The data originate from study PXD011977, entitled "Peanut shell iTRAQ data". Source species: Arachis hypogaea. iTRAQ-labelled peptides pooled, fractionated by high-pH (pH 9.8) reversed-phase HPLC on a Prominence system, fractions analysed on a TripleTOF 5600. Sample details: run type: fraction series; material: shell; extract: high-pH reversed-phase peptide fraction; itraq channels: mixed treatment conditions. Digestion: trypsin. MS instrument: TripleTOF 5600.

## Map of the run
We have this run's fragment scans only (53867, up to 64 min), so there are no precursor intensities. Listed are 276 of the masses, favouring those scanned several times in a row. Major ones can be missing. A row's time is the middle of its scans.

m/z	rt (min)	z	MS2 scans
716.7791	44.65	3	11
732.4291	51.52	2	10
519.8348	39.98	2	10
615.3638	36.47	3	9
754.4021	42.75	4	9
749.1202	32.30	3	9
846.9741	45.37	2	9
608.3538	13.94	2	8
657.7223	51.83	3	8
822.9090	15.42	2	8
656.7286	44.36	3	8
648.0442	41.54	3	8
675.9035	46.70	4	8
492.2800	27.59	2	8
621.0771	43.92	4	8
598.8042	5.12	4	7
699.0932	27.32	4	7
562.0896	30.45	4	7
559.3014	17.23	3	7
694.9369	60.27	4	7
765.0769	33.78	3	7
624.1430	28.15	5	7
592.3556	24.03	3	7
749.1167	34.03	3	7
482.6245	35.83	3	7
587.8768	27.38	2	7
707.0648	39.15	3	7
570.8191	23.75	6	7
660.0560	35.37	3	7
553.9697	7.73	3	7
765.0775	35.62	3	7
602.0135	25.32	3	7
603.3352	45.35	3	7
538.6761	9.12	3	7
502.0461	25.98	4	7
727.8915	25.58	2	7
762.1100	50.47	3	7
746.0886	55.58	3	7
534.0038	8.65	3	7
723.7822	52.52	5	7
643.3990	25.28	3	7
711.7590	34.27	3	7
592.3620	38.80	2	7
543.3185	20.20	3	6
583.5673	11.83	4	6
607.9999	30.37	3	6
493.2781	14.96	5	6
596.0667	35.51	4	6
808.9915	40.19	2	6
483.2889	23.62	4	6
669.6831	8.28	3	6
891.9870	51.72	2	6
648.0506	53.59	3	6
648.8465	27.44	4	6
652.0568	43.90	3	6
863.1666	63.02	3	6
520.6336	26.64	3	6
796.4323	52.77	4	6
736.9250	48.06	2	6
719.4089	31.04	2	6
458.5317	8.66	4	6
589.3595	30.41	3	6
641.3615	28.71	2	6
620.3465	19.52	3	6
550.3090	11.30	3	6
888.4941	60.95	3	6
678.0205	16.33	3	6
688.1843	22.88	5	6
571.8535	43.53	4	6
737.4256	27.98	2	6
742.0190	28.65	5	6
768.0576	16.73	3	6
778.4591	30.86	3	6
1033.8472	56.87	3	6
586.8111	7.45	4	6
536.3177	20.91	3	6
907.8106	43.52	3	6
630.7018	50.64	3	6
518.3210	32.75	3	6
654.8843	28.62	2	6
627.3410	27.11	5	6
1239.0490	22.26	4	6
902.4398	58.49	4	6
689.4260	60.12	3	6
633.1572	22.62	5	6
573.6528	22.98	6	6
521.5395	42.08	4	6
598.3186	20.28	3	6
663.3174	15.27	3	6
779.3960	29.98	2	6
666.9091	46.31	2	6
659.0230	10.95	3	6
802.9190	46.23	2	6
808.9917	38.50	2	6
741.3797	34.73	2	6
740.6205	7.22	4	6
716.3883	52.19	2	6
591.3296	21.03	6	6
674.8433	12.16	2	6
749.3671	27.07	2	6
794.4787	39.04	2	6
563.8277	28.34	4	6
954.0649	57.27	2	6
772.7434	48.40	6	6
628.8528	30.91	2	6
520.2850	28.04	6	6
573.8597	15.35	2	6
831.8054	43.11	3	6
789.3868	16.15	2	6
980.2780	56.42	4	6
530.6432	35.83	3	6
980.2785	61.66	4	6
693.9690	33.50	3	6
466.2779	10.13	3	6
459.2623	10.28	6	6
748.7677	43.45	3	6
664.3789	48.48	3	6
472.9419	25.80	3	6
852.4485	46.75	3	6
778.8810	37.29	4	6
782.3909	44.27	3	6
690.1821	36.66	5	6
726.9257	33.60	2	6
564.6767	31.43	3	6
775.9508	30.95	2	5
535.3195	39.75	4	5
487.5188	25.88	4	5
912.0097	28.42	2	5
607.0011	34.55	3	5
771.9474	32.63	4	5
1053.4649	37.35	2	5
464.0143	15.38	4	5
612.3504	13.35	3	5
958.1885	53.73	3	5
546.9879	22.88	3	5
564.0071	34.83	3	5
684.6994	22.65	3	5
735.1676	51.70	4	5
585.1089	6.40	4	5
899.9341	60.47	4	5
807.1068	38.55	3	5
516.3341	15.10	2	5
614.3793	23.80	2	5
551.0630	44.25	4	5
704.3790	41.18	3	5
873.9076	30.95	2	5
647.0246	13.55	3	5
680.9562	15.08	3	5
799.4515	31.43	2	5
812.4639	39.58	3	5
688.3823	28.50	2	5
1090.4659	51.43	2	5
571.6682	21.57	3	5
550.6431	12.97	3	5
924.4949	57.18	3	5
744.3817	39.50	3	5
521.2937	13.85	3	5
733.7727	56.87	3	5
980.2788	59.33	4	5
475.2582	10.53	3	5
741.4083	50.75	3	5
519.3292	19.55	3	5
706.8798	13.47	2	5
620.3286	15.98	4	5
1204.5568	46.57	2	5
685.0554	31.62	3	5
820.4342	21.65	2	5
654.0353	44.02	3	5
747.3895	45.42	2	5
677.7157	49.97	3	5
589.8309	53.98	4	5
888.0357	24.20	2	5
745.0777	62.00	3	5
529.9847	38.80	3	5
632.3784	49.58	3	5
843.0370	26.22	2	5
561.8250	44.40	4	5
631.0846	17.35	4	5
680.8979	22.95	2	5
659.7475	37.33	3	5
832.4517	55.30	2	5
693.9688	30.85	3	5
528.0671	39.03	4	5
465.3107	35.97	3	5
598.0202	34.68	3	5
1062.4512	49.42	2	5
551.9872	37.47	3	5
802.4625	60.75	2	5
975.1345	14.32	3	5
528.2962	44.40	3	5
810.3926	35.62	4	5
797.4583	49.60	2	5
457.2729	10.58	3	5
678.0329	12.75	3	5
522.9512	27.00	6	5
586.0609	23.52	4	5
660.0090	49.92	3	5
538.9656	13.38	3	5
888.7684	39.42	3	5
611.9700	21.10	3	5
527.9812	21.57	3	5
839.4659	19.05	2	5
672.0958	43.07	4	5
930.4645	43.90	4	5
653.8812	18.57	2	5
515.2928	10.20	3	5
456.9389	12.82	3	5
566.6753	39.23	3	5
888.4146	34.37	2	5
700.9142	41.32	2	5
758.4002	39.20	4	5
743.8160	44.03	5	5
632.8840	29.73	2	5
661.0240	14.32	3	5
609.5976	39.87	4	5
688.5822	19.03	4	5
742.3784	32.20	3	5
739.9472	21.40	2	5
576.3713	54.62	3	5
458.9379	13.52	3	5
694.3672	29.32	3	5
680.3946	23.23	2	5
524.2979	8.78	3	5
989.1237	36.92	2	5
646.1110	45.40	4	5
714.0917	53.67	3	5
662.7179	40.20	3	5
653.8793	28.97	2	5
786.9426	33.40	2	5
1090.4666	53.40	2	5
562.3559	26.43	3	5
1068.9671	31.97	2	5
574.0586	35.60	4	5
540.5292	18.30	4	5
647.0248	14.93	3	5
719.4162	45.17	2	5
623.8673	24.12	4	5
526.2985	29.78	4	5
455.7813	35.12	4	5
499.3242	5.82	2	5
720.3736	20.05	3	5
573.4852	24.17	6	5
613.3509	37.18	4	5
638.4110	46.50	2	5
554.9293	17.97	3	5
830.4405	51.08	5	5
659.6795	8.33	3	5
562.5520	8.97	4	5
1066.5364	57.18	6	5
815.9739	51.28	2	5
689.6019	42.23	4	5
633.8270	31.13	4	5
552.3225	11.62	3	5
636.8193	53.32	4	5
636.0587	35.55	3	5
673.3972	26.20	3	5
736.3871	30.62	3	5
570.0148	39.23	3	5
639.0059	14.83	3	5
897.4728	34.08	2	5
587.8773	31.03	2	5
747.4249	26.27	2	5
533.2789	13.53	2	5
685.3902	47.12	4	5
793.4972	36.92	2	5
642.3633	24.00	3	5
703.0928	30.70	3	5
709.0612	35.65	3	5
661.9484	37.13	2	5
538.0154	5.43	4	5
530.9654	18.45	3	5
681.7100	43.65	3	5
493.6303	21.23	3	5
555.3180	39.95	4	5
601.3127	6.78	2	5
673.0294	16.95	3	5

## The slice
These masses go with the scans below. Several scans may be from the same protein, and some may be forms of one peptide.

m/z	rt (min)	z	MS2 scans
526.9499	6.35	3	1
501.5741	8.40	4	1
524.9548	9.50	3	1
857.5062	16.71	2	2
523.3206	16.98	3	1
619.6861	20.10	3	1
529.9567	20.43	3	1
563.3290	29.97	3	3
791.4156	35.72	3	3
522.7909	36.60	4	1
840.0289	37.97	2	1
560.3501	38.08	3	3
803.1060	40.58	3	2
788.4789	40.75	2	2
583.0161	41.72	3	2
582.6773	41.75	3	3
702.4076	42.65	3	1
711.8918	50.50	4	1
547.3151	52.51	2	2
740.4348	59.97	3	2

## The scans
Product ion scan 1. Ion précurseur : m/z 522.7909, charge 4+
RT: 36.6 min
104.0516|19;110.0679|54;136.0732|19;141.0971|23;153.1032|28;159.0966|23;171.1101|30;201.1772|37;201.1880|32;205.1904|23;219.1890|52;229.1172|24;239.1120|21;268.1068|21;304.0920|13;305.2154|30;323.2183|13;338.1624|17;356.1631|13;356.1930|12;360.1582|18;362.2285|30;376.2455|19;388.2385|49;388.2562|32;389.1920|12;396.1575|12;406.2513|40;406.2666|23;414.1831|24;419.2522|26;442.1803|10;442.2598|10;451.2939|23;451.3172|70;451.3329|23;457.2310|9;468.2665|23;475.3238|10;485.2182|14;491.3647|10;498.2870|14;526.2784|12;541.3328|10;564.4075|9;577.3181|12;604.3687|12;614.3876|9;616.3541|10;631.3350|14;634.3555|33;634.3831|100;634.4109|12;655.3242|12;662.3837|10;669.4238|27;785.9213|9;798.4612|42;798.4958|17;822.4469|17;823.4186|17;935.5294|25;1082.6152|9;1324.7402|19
Peak annotations:
| m/z | ion |
|---|---|
| 451.3172 | y1 +K[+304.2054] |
| 669.4238 | y3 +FA |
| 798.4612 | y4 +E |
| 468.2665 | y5 2+ +H |
| 1082.6152 | y6 +F |
| 577.3181 | y7 2+ +A |
| 662.3837 | y9 2+ +GI |
| 406.2666 | b1 +[+304.2054]-T |
| 634.3831 | b3 +LD |
| 822.4469 | b5 +MG |
| 935.5294 | b6 +I |
| 616.3541 | b3-H2O |
| 491.3647 | a2 |
| 414.1831 | int FHE |
| 485.2182 | int AFHE |
| 104.0516 | imm. M |
| 305.2154 | cleaved tag |
Likeliest peptide: [+304.2054]-TLDMGIAFHEFAK[+304.2054], 99%
Protein: PX domain-containing protein (Ahy_A02g005642, A0A445E7D1)

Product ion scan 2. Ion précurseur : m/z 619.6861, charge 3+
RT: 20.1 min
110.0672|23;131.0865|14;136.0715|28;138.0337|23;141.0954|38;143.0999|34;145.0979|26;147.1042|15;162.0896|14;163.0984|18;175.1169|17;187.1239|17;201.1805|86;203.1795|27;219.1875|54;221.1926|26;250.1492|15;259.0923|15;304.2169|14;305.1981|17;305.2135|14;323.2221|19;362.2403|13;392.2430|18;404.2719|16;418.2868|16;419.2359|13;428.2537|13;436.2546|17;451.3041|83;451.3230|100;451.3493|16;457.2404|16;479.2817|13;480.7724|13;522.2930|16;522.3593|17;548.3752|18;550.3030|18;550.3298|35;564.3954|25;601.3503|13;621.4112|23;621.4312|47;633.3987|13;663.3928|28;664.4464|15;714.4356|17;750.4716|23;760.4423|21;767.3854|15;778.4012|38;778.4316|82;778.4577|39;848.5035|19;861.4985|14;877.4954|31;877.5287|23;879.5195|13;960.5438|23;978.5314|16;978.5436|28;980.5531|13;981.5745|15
Peak annotations:
| m/z | ion |
|---|---|
| 451.3230 | y1 +K[+304.2054] |
| 564.3954 | y2 +L |
| 621.4312 | y3 +G |
| 750.4716 | y4 +E |
| 879.5195 | y5 +E |
| 980.5531 | y6 +T |
| 392.2430 | b1 +[+304.2054]-S |
| 479.2817 | b2 +S |
| 550.3030 | b3 +A |
| 663.3928 | b4 +L |
| 778.4316 | b5 +D |
| 877.4954 | b6 +V |
| 978.5436 | b7 +T |
| 861.4985 | y5-H2O |
| 960.5438 | b7-H2O |
| 305.2135 | cleaved tag |
Likeliest peptide: [+304.2054]-SSALDVTEEGLK[+304.2054], 99%
Protein: Ketoreductase domain-containing protein (Ahy_B04g073640, A0A444ZR16)

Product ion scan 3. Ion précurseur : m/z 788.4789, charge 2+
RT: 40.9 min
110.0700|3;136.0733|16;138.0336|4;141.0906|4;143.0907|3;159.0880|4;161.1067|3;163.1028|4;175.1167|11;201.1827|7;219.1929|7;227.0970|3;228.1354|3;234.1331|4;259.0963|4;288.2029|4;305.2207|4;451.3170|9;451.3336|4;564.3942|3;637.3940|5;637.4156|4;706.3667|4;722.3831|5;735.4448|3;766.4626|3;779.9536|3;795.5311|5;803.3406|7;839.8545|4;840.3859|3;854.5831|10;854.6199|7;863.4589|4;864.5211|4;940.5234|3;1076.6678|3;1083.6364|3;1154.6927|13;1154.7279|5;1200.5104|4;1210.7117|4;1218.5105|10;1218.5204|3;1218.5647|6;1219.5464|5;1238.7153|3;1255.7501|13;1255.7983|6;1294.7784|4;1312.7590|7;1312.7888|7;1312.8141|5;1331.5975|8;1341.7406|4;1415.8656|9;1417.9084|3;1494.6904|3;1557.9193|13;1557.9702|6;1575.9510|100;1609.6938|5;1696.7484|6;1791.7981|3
Peak annotations:
| m/z | ion |
|---|---|
| 175.1167 | y1 +R |
| 288.2029 | y2 +I |
| 854.5831 | y7 |
| 779.9536 | precursor-NH3 2+ |
Likeliest peptide: [+304.2054]-SENSLNIILIR, 65%
Protein: TIR domain-containing protein (Ahy_B02g061043, A0A445AJW2), if the peptide is right

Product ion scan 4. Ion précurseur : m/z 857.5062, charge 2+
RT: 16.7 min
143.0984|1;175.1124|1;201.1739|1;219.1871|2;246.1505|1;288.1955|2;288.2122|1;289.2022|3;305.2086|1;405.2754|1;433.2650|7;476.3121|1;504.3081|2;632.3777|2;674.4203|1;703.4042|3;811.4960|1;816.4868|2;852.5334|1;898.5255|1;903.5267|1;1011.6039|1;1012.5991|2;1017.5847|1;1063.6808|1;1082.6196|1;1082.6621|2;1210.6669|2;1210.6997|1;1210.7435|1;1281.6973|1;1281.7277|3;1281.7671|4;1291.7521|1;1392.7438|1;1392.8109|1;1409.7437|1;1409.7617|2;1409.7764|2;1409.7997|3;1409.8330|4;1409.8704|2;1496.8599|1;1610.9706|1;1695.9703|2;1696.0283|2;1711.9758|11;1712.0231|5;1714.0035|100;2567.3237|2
Peak annotations:
| m/z | ion |
|---|---|
| 898.5255 | y9 |
| 1011.6039 | y10 +L |
| 1082.6196 | y11 +A |
| 1210.6997 | y12 +Q |
| 1281.7277 | y13 +A |
| 433.2650 | b1 +[+304.2054]-Q |
| 504.3081 | b2 +A |
| 632.3777 | b3 +Q |
| 703.4042 | b4 +A |
| 816.4868 | b5 +L |
| 903.5267 | b6 +S |
| 1210.6669 | b10-NH3 |
| 405.2754 | a1 |
| 476.3121 | a2 |
Likeliest peptide: [+304.2054]-QAQALSGGPLIQAR, 90%
Protein: SAM domain-containing protein (Ahy_B10g104062, A0A444X4N2)

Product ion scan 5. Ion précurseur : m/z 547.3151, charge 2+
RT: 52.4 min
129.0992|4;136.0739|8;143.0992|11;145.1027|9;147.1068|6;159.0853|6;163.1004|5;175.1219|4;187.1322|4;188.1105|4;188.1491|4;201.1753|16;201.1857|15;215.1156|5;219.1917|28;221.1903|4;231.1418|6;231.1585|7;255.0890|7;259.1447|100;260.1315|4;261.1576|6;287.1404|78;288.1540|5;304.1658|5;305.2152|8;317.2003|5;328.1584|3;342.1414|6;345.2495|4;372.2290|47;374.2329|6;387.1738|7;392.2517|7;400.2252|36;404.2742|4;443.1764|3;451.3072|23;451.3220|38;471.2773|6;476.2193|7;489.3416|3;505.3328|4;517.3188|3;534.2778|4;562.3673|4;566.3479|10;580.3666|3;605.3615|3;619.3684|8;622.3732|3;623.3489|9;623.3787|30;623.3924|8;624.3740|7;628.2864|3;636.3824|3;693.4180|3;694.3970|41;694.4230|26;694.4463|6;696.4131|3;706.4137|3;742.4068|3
Peak annotations:
| m/z | ion |
|---|---|
| 451.3220 | y1 +K[+304.2054] |
| 566.3479 | y2 +D |
| 623.3787 | y3 +G |
| 694.3970 | y4 +A |
| 287.1404 | b2 +[+42.0106]-ML |
| 400.2252 | b3 +L |
| 605.3615 | y3-H2O |
| 259.1447 | a2 |
| 372.2290 | a3 |
| 305.2152 | cleaved tag |
Likeliest peptide: [+42.0106]-MLLAGDK[+304.2054], 55%
Protein: Uncharacterized protein (Ahy_A01g000450, A0A445EKB1), if the peptide is right

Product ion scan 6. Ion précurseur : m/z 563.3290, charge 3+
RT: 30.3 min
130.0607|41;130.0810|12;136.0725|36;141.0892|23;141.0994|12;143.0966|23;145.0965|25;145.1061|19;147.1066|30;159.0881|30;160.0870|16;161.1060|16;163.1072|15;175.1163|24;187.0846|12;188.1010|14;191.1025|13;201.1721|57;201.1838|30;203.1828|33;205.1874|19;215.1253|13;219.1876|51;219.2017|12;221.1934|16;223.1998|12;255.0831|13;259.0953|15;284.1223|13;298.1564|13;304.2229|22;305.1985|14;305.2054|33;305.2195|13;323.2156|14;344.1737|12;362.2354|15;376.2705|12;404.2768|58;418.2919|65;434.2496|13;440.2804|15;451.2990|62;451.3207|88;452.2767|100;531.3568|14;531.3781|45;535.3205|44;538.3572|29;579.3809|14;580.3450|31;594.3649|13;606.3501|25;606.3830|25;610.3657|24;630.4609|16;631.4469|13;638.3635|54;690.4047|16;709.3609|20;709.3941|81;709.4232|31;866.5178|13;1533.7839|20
Peak annotations:
| m/z | ion |
|---|---|
| 451.3207 | y1 +K[+304.2054] |
| 579.3809 | y2 +Q |
| 452.2767 | b1 +[+304.2054]-F |
| 638.3635 | b2 +W |
| 709.3941 | b3 +A |
| 690.4047 | y3-H2O |
| 610.3657 | a2 |
Likeliest peptide: [+304.2054]-FWAISAEQK[+304.2054], 99%
Protein: glutathione transferase (Ahy_B10g106563, A0A444XBF2)

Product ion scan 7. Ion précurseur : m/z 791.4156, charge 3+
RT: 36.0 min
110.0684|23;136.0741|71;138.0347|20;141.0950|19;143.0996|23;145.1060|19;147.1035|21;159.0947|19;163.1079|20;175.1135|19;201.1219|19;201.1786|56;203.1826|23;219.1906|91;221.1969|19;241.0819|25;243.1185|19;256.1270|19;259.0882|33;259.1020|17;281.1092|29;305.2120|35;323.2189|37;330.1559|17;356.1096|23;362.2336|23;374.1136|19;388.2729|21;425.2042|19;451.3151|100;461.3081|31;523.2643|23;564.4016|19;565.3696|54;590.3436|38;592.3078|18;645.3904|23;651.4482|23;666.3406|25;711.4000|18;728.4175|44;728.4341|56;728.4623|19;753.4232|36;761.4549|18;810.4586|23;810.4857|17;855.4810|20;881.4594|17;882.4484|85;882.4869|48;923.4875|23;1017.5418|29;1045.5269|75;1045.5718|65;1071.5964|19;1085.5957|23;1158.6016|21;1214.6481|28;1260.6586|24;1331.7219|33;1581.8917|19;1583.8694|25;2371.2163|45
Peak annotations:
| m/z | ion |
|---|---|
| 451.3151 | y1 +K[+304.2054] |
| 565.3696 | y2 +N |
| 728.4175 | y3 +Y |
| 1085.5957 | y6 +EDI |
| 362.2336 | b1 +[+304.2054]-G |
| 461.3081 | b2 +V |
| 590.3436 | b3 +E |
| 753.4232 | b4 +Y |
| 882.4484 | b5 +E |
| 1045.5269 | b6 +Y |
| 1158.6016 | b7 +I |
| 711.4000 | y3-NH3 |
| 136.0741 | imm. Y |
| 305.2120 | cleaved tag |
Likeliest peptide: [+304.2054]-GVEYEYIEEDIYNK[+304.2054], 99%
Protein: a variant or close relative of glutathione transferase (Ahy_B10g106563, A0A444XBF2)

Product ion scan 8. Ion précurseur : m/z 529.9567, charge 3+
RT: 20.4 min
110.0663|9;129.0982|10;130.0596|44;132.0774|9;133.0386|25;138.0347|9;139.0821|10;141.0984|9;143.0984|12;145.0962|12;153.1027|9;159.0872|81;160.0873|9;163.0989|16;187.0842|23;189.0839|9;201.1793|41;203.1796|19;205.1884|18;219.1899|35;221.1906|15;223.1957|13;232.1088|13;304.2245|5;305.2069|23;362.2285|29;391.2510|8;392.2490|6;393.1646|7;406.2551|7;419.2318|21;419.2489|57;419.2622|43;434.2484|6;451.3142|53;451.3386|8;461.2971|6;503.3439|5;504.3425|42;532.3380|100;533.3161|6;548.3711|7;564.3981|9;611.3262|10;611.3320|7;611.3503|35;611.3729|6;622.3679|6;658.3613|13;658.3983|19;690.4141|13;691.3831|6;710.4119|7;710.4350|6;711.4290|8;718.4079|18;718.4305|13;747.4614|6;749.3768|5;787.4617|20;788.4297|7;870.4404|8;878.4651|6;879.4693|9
Peak annotations:
| m/z | ion |
|---|---|
| 451.3142 | y1 +K[+304.2054] |
| 611.3503 | y2 +C[+57.0215] |
| 710.4119 | y3 +V |
| 870.4404 | y4 +C[+57.0215] |
| 362.2285 | b1 +[+304.2054]-G |
| 419.2622 | b2 +G |
| 532.3380 | b3 +L |
| 718.4079 | b4 +W |
| 878.4651 | b5 +C[+57.0215] |
| 391.2510 | a2 |
| 504.3425 | a3 |
| 690.4141 | a4 |
Likeliest peptide: [+304.2054]-GGLWC[+57.0215]VC[+57.0215]K[+304.2054], 99%
Protein: X8 domain-containing protein (Ahy_A01g000202, A0A445EJJ4)

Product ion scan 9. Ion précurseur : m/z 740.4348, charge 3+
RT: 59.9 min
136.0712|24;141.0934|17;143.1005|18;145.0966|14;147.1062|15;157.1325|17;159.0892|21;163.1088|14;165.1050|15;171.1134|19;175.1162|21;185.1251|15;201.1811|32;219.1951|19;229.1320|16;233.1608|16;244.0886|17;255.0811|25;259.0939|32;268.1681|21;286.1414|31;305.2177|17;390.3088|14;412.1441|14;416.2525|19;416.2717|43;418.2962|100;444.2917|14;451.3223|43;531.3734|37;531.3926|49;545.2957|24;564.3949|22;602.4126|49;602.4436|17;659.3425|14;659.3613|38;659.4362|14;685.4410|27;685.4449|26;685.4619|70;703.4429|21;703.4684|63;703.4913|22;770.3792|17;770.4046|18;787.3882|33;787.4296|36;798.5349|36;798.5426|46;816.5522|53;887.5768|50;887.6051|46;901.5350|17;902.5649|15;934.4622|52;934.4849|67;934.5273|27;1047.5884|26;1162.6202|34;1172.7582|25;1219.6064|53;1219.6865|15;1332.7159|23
Peak annotations:
| m/z | ion |
|---|---|
| 175.1162 | y1 +R |
| 545.2957 | y5 |
| 659.3425 | y6 +N |
| 934.4849 | y8 +FQ |
| 1219.6064 | y11 +GDL |
| 1332.7159 | y12 +L |
| 418.2962 | b1 +[+304.2054]-L |
| 531.3734 | b2 +L |
| 602.4126 | b3 +A |
| 703.4684 | b4 +T |
| 816.5522 | b5 +L |
| 887.5768 | b6 +A |
| 229.1320 | y2-NH3 |
| 770.3792 | y7-NH3 |
| 685.4619 | b4-H2O |
| 798.5426 | b5-H2O |
| 390.3088 | a1 |
Likeliest peptide: [+304.2054]-LLATLALGDLFQNEGLAR, 99%
Protein: C2 domain-containing protein (Ahy_B03g063448, A0A444ZXD0)

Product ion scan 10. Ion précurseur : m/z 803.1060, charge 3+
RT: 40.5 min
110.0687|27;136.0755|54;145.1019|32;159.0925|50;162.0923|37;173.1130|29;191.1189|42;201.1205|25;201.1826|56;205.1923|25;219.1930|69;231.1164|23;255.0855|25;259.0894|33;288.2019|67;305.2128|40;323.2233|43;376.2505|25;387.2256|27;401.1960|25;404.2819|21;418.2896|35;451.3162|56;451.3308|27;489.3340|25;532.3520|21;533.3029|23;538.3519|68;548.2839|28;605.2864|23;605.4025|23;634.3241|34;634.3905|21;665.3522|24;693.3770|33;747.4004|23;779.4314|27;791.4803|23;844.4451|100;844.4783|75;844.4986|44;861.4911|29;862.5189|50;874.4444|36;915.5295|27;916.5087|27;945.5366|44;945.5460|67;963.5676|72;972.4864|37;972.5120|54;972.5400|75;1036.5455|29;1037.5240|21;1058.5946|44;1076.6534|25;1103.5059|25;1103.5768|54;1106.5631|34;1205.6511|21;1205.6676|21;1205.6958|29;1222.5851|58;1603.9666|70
Peak annotations:
| m/z | ion |
|---|---|
| 288.2019 | y2 +IR |
| 634.3241 | y6 |
| 747.4004 | y7 +L |
| 844.4451 | y8 +P |
| 972.5120 | y10 +GA |
| 418.2896 | b1 +[+304.2054]-L |
| 1205.6676 | b9 |
| 844.4783 | b6-H2O |
| 945.5366 | b7-H2O |
| 1058.5946 | b8-H2O |
| 605.4025 | a3 |
| 305.2128 | cleaved tag |
Likeliest peptide: [+304.2054]-LNTSAATLEVMGAPLSGSDIR, 90%
Protein: Import inner membrane translocase subunit (Ahy_A10g048863, A0A445B616)

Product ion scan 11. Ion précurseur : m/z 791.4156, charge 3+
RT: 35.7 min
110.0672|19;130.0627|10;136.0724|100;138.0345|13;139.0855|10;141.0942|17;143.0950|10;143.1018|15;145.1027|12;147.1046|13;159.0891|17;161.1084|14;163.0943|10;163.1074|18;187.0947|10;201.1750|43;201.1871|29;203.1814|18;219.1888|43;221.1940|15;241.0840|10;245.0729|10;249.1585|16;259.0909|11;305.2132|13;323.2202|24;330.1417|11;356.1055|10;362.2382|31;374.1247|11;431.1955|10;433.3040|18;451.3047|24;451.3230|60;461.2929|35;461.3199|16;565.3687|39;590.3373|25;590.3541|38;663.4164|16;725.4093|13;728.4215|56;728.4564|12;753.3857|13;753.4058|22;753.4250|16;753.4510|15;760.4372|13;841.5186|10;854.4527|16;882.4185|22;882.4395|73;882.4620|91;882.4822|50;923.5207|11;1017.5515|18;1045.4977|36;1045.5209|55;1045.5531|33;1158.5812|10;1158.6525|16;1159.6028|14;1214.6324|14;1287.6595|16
The same precursor as scan 7 and at about the same time. Recurring here: scan 7's b1, b3, b4, b5, b6, y1, y2 and y3.
Peak annotations:
| m/z | ion |
|---|---|
| 451.3230 | y1 +K[+304.2054] |
| 565.3687 | y2 +N |
| 728.4215 | y3 +Y |
| 841.5186 | y4 +I |
| 1214.6324 | y7 +EED |
| 362.2382 | b1 +[+304.2054]-G |
| 590.3373 | b3 +VE |
| 753.4058 | b4 +Y |
| 882.4620 | b5 +E |
| 1045.5209 | b6 +Y |
| 1287.6595 | b8 +IE |
| 433.3040 | a2 |
| 374.1247 | int EED |
| 305.2132 | cleaved tag |
Likeliest peptide: [+304.2054]-GVEYEYIEEDIYNK[+304.2054], 99%
Protein: a variant or close relative of glutathione transferase (Ahy_B10g106563, A0A444XBF2)

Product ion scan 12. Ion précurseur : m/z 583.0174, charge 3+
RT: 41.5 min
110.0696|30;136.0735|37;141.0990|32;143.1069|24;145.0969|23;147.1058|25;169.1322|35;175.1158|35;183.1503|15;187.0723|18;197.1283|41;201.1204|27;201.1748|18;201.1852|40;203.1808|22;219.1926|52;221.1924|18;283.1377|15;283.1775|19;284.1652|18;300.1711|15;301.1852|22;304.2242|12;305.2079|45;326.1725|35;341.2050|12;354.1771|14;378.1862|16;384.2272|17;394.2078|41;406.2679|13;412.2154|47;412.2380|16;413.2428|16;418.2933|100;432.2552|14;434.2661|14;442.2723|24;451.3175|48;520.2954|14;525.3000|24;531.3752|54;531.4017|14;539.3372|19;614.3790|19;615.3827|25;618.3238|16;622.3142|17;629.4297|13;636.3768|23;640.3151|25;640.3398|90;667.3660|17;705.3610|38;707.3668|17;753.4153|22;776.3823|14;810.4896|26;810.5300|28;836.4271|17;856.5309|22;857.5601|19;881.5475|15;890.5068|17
Peak annotations:
| m/z | ion |
|---|---|
| 175.1158 | y1 +R |
| 432.2552 | y4 +GSL |
| 618.3238 | y6 +GE |
| 705.3610 | y7 +S |
| 776.3823 | y8 +A |
| 418.2933 | b1 +[+304.2054]-I |
| 531.3752 | b2 +L |
| 856.5309 | b5 +PLD |
| 305.2079 | cleaved tag |
Likeliest peptide: [+304.2054]-ILPLDLASGEGSLR as its M+2 isotope, 99%
Protein: Ketoreductase domain-containing protein (Ahy_B04g073640, A0A444ZR16)

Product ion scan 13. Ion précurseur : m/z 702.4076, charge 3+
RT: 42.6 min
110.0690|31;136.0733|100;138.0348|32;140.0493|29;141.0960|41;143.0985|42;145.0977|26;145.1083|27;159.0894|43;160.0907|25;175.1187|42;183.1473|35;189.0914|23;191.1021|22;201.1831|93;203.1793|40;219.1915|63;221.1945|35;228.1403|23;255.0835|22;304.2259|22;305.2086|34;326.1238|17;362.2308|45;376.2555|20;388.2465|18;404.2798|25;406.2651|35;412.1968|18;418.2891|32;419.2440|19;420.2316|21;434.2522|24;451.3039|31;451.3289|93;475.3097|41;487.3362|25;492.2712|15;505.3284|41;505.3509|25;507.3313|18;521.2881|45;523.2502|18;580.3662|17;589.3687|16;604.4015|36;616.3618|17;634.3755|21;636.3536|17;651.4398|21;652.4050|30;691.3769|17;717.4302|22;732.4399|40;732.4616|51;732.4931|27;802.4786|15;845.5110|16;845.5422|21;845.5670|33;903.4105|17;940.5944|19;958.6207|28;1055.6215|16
Peak annotations:
| m/z | ion |
|---|---|
| 451.3289 | y1 +K[+304.2054] |
| 580.3662 | y2 +E |
| 419.2440 | y4 2+ +EQ |
| 406.2651 | b1 +[+304.2054]-T |
| 505.3284 | b2 +V |
| 604.4015 | b3 +V |
| 732.4616 | b4 +Q |
| 845.5422 | b5 +L |
| 958.6207 | b6 +L |
| 136.0733 | imm. Y |
Likeliest peptide: [+304.2054]-TVVQLLYFEQEK[+304.2054], 85%
Protein: NPH3 domain-containing protein (Ahy_A01g000642, A0A445EKZ4)

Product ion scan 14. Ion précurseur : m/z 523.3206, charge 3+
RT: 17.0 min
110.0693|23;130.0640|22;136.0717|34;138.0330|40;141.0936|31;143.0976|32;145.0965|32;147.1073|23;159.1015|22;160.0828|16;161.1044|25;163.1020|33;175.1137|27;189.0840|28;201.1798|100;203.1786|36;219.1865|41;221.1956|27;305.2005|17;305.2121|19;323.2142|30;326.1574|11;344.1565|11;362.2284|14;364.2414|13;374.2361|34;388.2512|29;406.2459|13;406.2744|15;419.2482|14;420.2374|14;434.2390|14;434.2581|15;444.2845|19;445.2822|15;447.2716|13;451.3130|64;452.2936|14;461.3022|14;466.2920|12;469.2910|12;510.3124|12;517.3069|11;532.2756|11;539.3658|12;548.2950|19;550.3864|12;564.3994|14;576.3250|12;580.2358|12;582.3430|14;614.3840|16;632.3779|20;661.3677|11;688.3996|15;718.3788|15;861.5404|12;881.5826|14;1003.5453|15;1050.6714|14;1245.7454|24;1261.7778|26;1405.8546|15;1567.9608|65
Peak annotations: no ion series assigned
Likeliest peptide: none found

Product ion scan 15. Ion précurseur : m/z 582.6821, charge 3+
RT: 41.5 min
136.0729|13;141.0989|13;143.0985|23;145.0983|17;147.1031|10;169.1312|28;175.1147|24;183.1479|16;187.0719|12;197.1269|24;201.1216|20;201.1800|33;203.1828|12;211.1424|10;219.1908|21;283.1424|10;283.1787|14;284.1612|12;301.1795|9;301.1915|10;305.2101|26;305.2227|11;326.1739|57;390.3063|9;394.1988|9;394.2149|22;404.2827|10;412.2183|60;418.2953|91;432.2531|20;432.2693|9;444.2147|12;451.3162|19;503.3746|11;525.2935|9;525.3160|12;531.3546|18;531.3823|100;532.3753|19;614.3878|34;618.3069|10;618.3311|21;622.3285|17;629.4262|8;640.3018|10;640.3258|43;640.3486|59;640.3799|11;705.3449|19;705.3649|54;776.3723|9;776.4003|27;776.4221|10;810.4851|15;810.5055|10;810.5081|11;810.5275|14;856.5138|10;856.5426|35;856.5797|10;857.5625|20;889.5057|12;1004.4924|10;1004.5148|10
Peak annotations:
| m/z | ion |
|---|---|
| 432.2531 | y4 |
| 618.3311 | y6 +GE |
| 705.3449 | y7 +S |
| 776.4003 | y8 +A |
| 1004.4924 | y10 +DL |
| 418.2953 | b1 +[+304.2054]-I |
| 531.3823 | b2 +L |
| 856.5426 | b5 +PLD |
| 390.3063 | a1 |
| 305.2101 | cleaved tag |
Likeliest peptide: [+304.2054]-ILPLDLASGEGSLR as its M+1 isotope, 99%
Protein: Ketoreductase domain-containing protein (Ahy_B04g073640, A0A444ZR16)

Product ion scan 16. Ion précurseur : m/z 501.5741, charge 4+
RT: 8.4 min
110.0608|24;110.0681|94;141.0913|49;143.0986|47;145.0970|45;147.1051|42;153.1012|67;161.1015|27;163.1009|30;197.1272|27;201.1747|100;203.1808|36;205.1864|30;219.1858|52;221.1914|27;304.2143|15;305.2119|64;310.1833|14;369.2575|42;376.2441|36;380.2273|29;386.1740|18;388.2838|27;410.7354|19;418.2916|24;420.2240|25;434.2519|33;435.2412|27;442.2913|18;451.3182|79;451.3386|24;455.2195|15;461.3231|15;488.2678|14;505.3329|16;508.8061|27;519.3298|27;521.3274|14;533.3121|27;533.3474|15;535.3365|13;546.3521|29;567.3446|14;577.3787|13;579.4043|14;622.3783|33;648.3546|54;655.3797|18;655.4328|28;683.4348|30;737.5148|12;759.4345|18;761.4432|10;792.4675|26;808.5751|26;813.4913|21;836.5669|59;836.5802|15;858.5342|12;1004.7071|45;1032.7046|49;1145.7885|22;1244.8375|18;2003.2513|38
Peak annotations:
| m/z | ion |
|---|---|
| 451.3182 | y1 +K[+304.2054] |
| 622.3783 | y3 +GN |
| 759.4345 | y4 +H |
| 380.2273 | y4 2+ |
| 737.5148 | b1 +[+304.2054]-K[+304.2054] |
| 369.2575 | b1 2+ |
| 836.5802 | b2 +V |
| 1032.7046 | b4 +PV |
| 1145.7885 | b5 +L |
| 1244.8375 | b6 +V |
| 808.5751 | a2 |
| 1004.7071 | a4 |
| 305.2119 | cleaved tag |
Likeliest peptide: [+304.2054]-K[+304.2054]VPVLVHGNK[+304.2054], 99%
Protein: glutathione transferase (Ahy_B10g106563, A0A444XBF2)

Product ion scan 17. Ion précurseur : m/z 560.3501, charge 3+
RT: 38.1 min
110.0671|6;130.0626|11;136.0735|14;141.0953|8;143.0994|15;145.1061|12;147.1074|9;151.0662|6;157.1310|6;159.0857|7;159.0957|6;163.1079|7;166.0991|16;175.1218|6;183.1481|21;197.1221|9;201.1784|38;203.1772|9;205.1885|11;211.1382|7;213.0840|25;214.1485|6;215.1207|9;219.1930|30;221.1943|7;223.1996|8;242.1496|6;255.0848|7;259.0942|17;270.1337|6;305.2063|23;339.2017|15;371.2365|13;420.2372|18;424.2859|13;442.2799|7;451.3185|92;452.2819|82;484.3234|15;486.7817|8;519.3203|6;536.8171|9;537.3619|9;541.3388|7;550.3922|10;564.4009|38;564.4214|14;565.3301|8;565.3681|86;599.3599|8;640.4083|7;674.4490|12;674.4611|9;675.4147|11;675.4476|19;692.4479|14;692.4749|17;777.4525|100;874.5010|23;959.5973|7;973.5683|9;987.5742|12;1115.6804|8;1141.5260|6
Peak annotations:
| m/z | ion |
|---|---|
| 451.3185 | y1 +K[+304.2054] |
| 564.4009 | y2 +I |
| 692.4479 | y3 +Q |
| 452.2819 | b1 +[+304.2054]-F |
| 565.3681 | b2 +L |
| 777.4525 | b4 +PD |
| 874.5010 | b5 +P |
| 987.5742 | b6 +I |
| 674.4490 | y3-H2O |
| 675.4476 | y3-NH3 |
| 424.2859 | a1 |
| 537.3619 | a2 |
| 242.1496 | int IQ |
| 339.2017 | int PIQ |
Likeliest peptide: [+304.2054]-FLPDPIQIK[+304.2054], 99%
Protein: Protein TIC 22, chloroplastic (Ahy_A07g034235, A0A445CB82)

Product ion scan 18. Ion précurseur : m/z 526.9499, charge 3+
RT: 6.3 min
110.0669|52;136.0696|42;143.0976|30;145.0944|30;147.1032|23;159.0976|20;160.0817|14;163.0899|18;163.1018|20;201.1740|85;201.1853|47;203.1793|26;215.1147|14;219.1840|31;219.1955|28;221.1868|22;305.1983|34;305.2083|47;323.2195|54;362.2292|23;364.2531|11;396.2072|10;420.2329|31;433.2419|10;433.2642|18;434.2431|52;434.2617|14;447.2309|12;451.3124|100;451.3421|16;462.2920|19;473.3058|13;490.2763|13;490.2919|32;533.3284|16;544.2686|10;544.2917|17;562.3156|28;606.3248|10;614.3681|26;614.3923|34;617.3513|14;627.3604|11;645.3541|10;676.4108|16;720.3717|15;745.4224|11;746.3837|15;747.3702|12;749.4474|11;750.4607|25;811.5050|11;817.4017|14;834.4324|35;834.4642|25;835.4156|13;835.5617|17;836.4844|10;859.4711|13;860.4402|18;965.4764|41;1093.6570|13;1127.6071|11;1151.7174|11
Peak annotations:
| m/z | ion |
|---|---|
| 451.3124 | y1 +K[+304.2054] |
| 614.3923 | y2 +Y |
| 745.4224 | y3 +M |
| 859.4711 | y4 +N |
| 434.2617 | b1 +[+304.2054]-E |
| 562.3156 | b2 +Q |
| 720.3717 | b4 +TG |
| 834.4324 | b5 +N |
| 965.4764 | b6 +M |
| 1127.6071 | y7-H2O |
| 645.3541 | b3-H2O |
| 817.4017 | b5-NH3 |
Likeliest peptide: [+304.2054]-EQTGNMYK[+304.2054], 99%
Protein: a variant or close relative of ERBB-3 BINDING PROTEIN 1 (Ahy_B04g071034, A0A444ZJQ9)

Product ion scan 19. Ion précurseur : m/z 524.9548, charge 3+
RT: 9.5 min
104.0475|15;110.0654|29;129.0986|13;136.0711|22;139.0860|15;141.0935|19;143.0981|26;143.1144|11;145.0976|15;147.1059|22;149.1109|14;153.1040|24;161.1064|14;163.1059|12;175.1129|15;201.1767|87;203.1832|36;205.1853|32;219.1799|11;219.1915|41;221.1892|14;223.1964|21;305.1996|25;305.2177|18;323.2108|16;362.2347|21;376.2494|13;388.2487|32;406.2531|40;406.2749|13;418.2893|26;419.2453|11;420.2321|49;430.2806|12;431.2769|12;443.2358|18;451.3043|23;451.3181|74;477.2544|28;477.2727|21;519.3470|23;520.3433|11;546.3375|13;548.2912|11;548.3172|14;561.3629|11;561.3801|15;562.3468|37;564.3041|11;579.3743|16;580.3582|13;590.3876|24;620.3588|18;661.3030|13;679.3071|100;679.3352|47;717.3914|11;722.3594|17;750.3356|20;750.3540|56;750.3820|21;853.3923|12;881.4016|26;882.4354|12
Peak annotations:
| m/z | ion |
|---|---|
| 451.3181 | y1 +K[+304.2054] |
| 579.3743 | y2 +Q |
| 420.2321 | b1 +[+304.2054]-D |
| 477.2544 | b2 +G |
| 564.3041 | b3 +S |
| 679.3071 | b4 +D |
| 750.3540 | b5 +A |
| 881.4016 | b6 +M |
| 561.3629 | y2-H2O |
| 562.3468 | y2-NH3 |
| 661.3030 | b4-H2O |
| 722.3594 | a5 |
Likeliest peptide: [+304.2054]-DGSDAMLQK[+304.2054], 99%
Protein: X8 domain-containing protein (Ahy_A01g000202, A0A445EJJ4)

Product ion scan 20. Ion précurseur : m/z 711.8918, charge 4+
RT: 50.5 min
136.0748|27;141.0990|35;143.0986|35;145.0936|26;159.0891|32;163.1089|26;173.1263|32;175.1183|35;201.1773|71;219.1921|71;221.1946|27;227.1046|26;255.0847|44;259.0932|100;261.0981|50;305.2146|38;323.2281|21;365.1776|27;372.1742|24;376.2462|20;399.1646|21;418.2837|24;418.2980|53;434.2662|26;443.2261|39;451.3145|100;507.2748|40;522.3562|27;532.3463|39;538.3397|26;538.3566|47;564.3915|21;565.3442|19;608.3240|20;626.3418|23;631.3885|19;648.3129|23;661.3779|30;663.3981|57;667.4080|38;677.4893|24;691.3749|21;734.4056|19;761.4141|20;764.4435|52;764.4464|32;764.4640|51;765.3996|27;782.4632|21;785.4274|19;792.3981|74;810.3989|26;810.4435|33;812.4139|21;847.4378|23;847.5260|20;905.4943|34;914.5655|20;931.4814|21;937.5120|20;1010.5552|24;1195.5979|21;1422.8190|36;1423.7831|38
Peak annotations:
| m/z | ion |
|---|---|
| 451.3145 | y1 +K[+304.2054] |
| 538.3566 | y2 +S |
| 764.4464 | y4 +PE |
| 1195.5979 | y8 |
| 507.2748 | b2 +[+304.2054]-SD |
| 608.3240 | b3 +T |
| 810.3989 | b5 +TT |
| 1423.7831 | b11 |
| 792.3981 | b5-H2O |
| 905.4943 | b6-H2O |
| 305.2146 | cleaved tag |
Likeliest peptide: [+304.2054]-SDTTTISQLTALLTSDQPESK[+304.2054], 90%
Protein: C2 domain-containing protein (Ahy_B03g063448, A0A444ZXD0)

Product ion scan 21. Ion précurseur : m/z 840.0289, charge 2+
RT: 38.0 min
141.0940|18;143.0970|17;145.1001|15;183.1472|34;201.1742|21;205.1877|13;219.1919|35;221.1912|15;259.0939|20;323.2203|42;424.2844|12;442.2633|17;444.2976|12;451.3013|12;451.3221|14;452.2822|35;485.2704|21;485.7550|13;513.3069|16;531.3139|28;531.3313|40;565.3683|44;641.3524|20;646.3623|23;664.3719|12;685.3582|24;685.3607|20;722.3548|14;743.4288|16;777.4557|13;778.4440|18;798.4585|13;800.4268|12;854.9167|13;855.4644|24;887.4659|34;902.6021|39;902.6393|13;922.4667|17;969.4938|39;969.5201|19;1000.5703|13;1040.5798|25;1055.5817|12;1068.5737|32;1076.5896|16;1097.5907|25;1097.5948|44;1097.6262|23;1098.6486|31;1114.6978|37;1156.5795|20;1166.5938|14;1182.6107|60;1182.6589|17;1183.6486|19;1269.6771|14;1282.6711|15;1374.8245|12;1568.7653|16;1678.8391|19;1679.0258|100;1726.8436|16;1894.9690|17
The same neutral mass as scan 17, in a different charge state and at about the same time. Shared peaks include that scan's b1, b2, b4 and y1.
Peak annotations:
| m/z | ion |
|---|---|
| 451.3221 | y1 +K[+304.2054] |
| 902.6021 | y5 |
| 1114.6978 | y7 +PD |
| 452.2822 | b1 +[+304.2054]-F |
| 565.3683 | b2 +L |
| 777.4557 | b4 +PD |
| 1097.6262 | b7-H2O |
| 424.2844 | a1 |
Likeliest peptide: [+304.2054]-FLPDPIQIK[+304.2054], 90%
Protein: Protein TIC 22, chloroplastic (Ahy_A07g034235, A0A445CB82)

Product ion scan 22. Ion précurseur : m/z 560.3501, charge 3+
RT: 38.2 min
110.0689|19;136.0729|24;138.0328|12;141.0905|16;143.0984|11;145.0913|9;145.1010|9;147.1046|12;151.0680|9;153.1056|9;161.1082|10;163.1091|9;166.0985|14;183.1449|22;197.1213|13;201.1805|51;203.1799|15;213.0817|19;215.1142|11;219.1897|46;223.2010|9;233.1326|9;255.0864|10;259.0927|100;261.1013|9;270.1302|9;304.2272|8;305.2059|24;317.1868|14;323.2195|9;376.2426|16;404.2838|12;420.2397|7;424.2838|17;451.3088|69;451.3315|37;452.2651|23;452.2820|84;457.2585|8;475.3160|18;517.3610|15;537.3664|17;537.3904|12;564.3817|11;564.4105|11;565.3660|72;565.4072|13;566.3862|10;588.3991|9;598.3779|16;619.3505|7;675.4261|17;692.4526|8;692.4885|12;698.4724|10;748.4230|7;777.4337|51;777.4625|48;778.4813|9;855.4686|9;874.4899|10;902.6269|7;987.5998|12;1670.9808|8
The same precursor as scan 17 and at about the same time. Recurring here: that scan's b1, b2, b5, y2 and y3.
Peak annotations:
| m/z | ion |
|---|---|
| 564.4105 | y2 +IK[+304.2054] |
| 692.4526 | y3 +Q |
| 452.2820 | b1 +[+304.2054]-F |
| 565.3660 | b2 +L |
| 777.4337 | b4 +PD |
| 874.4899 | b5 +P |
| 987.5998 | b6 +I |
| 675.4261 | y3-NH3 |
| 424.2838 | a1 |
| 537.3664 | a2 |
Likeliest peptide: [+304.2054]-FLPDPIQIK[+304.2054], 99%
Protein: Protein TIC 22, chloroplastic (Ahy_A07g034235, A0A445CB82)

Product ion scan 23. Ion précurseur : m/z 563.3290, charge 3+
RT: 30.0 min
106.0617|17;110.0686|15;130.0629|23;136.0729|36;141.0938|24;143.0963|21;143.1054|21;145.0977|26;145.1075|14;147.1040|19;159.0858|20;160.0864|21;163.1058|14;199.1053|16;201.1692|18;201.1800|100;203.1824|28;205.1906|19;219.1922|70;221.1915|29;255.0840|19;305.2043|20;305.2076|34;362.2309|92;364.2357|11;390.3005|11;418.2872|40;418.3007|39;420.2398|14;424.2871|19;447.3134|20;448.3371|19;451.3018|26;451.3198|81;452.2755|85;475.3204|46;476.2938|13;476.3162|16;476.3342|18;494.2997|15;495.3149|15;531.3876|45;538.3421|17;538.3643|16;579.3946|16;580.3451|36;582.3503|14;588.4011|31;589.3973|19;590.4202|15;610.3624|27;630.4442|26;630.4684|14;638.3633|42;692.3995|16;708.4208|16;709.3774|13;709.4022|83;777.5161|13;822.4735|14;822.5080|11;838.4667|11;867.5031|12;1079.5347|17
The same precursor as scan 6 and at about the same time. Recurring here: scan 6's b1, b2, b3 and y1.
Peak annotations:
| m/z | ion |
|---|---|
| 451.3198 | y1 +K[+304.2054] |
| 708.4208 | y3 +EQ |
| 452.2755 | b1 +[+304.2054]-F |
| 638.3633 | b2 +W |
| 709.4022 | b3 +A |
| 822.4735 | b4 +I |
| 424.2871 | a1 |
| 610.3624 | a2 |
Likeliest peptide: [+304.2054]-FWAISAEQK[+304.2054], 99%
Protein: glutathione transferase (Ahy_B10g106563, A0A444XBF2)

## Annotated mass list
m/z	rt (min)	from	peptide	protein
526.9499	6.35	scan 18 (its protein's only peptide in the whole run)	[+304.2054]-EQTGNMYK[+304.2054]	a variant or close relative of ERBB-3 BINDING PROTEIN 1 (A0A444ZJQ9) (rests on one peptide)
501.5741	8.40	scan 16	[+304.2054]-K[+304.2054]VPVLVHGNK[+304.2054]	glutathione transferase (A0A444XBF2)
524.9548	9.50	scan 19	[+304.2054]-DGSDAMLQK[+304.2054]	X8 domain-containing protein (A0A445EJJ4)
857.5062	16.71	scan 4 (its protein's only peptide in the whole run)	[+304.2054]-QAQALSGGPLIQAR	SAM domain-containing protein (A0A444X4N2) (rests on one peptide)
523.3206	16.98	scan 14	not assigned	-
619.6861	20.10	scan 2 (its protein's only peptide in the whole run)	[+304.2054]-SSALDVTEEGLK[+304.2054]	Ketoreductase domain-containing protein (A0A444ZR16) (rests on one peptide)
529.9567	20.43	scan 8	[+304.2054]-GGLWC[+57.0215]VC[+57.0215]K[+304.2054]	X8 domain-containing protein (A0A445EJJ4)
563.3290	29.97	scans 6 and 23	[+304.2054]-FWAISAEQK[+304.2054]	glutathione transferase (A0A444XBF2)
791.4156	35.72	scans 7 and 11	[+304.2054]-GVEYEYIEEDIYNK[+304.2054]	a variant or close relative of glutathione transferase (A0A444XBF2)
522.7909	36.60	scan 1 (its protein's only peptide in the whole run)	[+304.2054]-TLDMGIAFHEFAK[+304.2054]	PX domain-containing protein (A0A445E7D1) (rests on one peptide)
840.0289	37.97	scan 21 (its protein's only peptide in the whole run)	[+304.2054]-FLPDPIQIK[+304.2054]	Protein TIC 22, chloroplastic (A0A445CB82) (rests on one peptide)
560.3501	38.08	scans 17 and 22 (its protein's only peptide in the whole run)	[+304.2054]-FLPDPIQIK[+304.2054]	Protein TIC 22, chloroplastic (A0A445CB82) (rests on one peptide)
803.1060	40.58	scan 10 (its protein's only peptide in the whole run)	[+304.2054]-LNTSAATLEVMGAPLSGSDIR	Import inner membrane translocase subunit (A0A445B616) (rests on one peptide)
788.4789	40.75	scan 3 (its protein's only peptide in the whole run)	[+304.2054]-SENSLNIILIR (uncertain)	TIR domain-containing protein (A0A445AJW2), if the peptide is right (rests on one peptide)
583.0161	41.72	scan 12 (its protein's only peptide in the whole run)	[+304.2054]-ILPLDLASGEGSLR as its M+2 isotope	Ketoreductase domain-containing protein (A0A444ZR16) (rests on one peptide)
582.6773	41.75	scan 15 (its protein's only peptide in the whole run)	[+304.2054]-ILPLDLASGEGSLR as its M+1 isotope	Ketoreductase domain-containing protein (A0A444ZR16) (rests on one peptide)
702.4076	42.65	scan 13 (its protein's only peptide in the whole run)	[+304.2054]-TVVQLLYFEQEK[+304.2054]	NPH3 domain-containing protein (A0A445EKZ4) (rests on one peptide)
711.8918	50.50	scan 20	[+304.2054]-SDTTTISQLTALLTSDQPESK[+304.2054]	C2 domain-containing protein (A0A444ZXD0)
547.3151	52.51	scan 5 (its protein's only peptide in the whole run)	[+42.0106]-MLLAGDK[+304.2054] (uncertain)	Uncharacterized protein (A0A445EKB1), if the peptide is right (rests on one peptide)
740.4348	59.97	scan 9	[+304.2054]-LLATLALGDLFQNEGLAR	C2 domain-containing protein (A0A444ZXD0)

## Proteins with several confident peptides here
- Scans 2, 12 and 15: 2 peptides of Ketoreductase domain-containing protein (Ahy_B04g073640, A0A444ZR16). These scans cover residues 125-138 and 167-178 of its 739 residues.
- Scans 6, 7, 11, 16 and 23: 3 peptides of glutathione transferase (Ahy_B10g106563, A0A444XBF2) or of its close relatives.
- Scans 8 and 19: 2 peptides of X8 domain-containing protein (Ahy_A01g000202, A0A445EJJ4). These scans cover residues 20-36 of its 209 residues.
- Scans 9 and 20: 2 peptides of C2 domain-containing protein (Ahy_B03g063448, A0A444ZXD0). These scans cover residues 674-694 and 1867-1884 of its 2230 residues.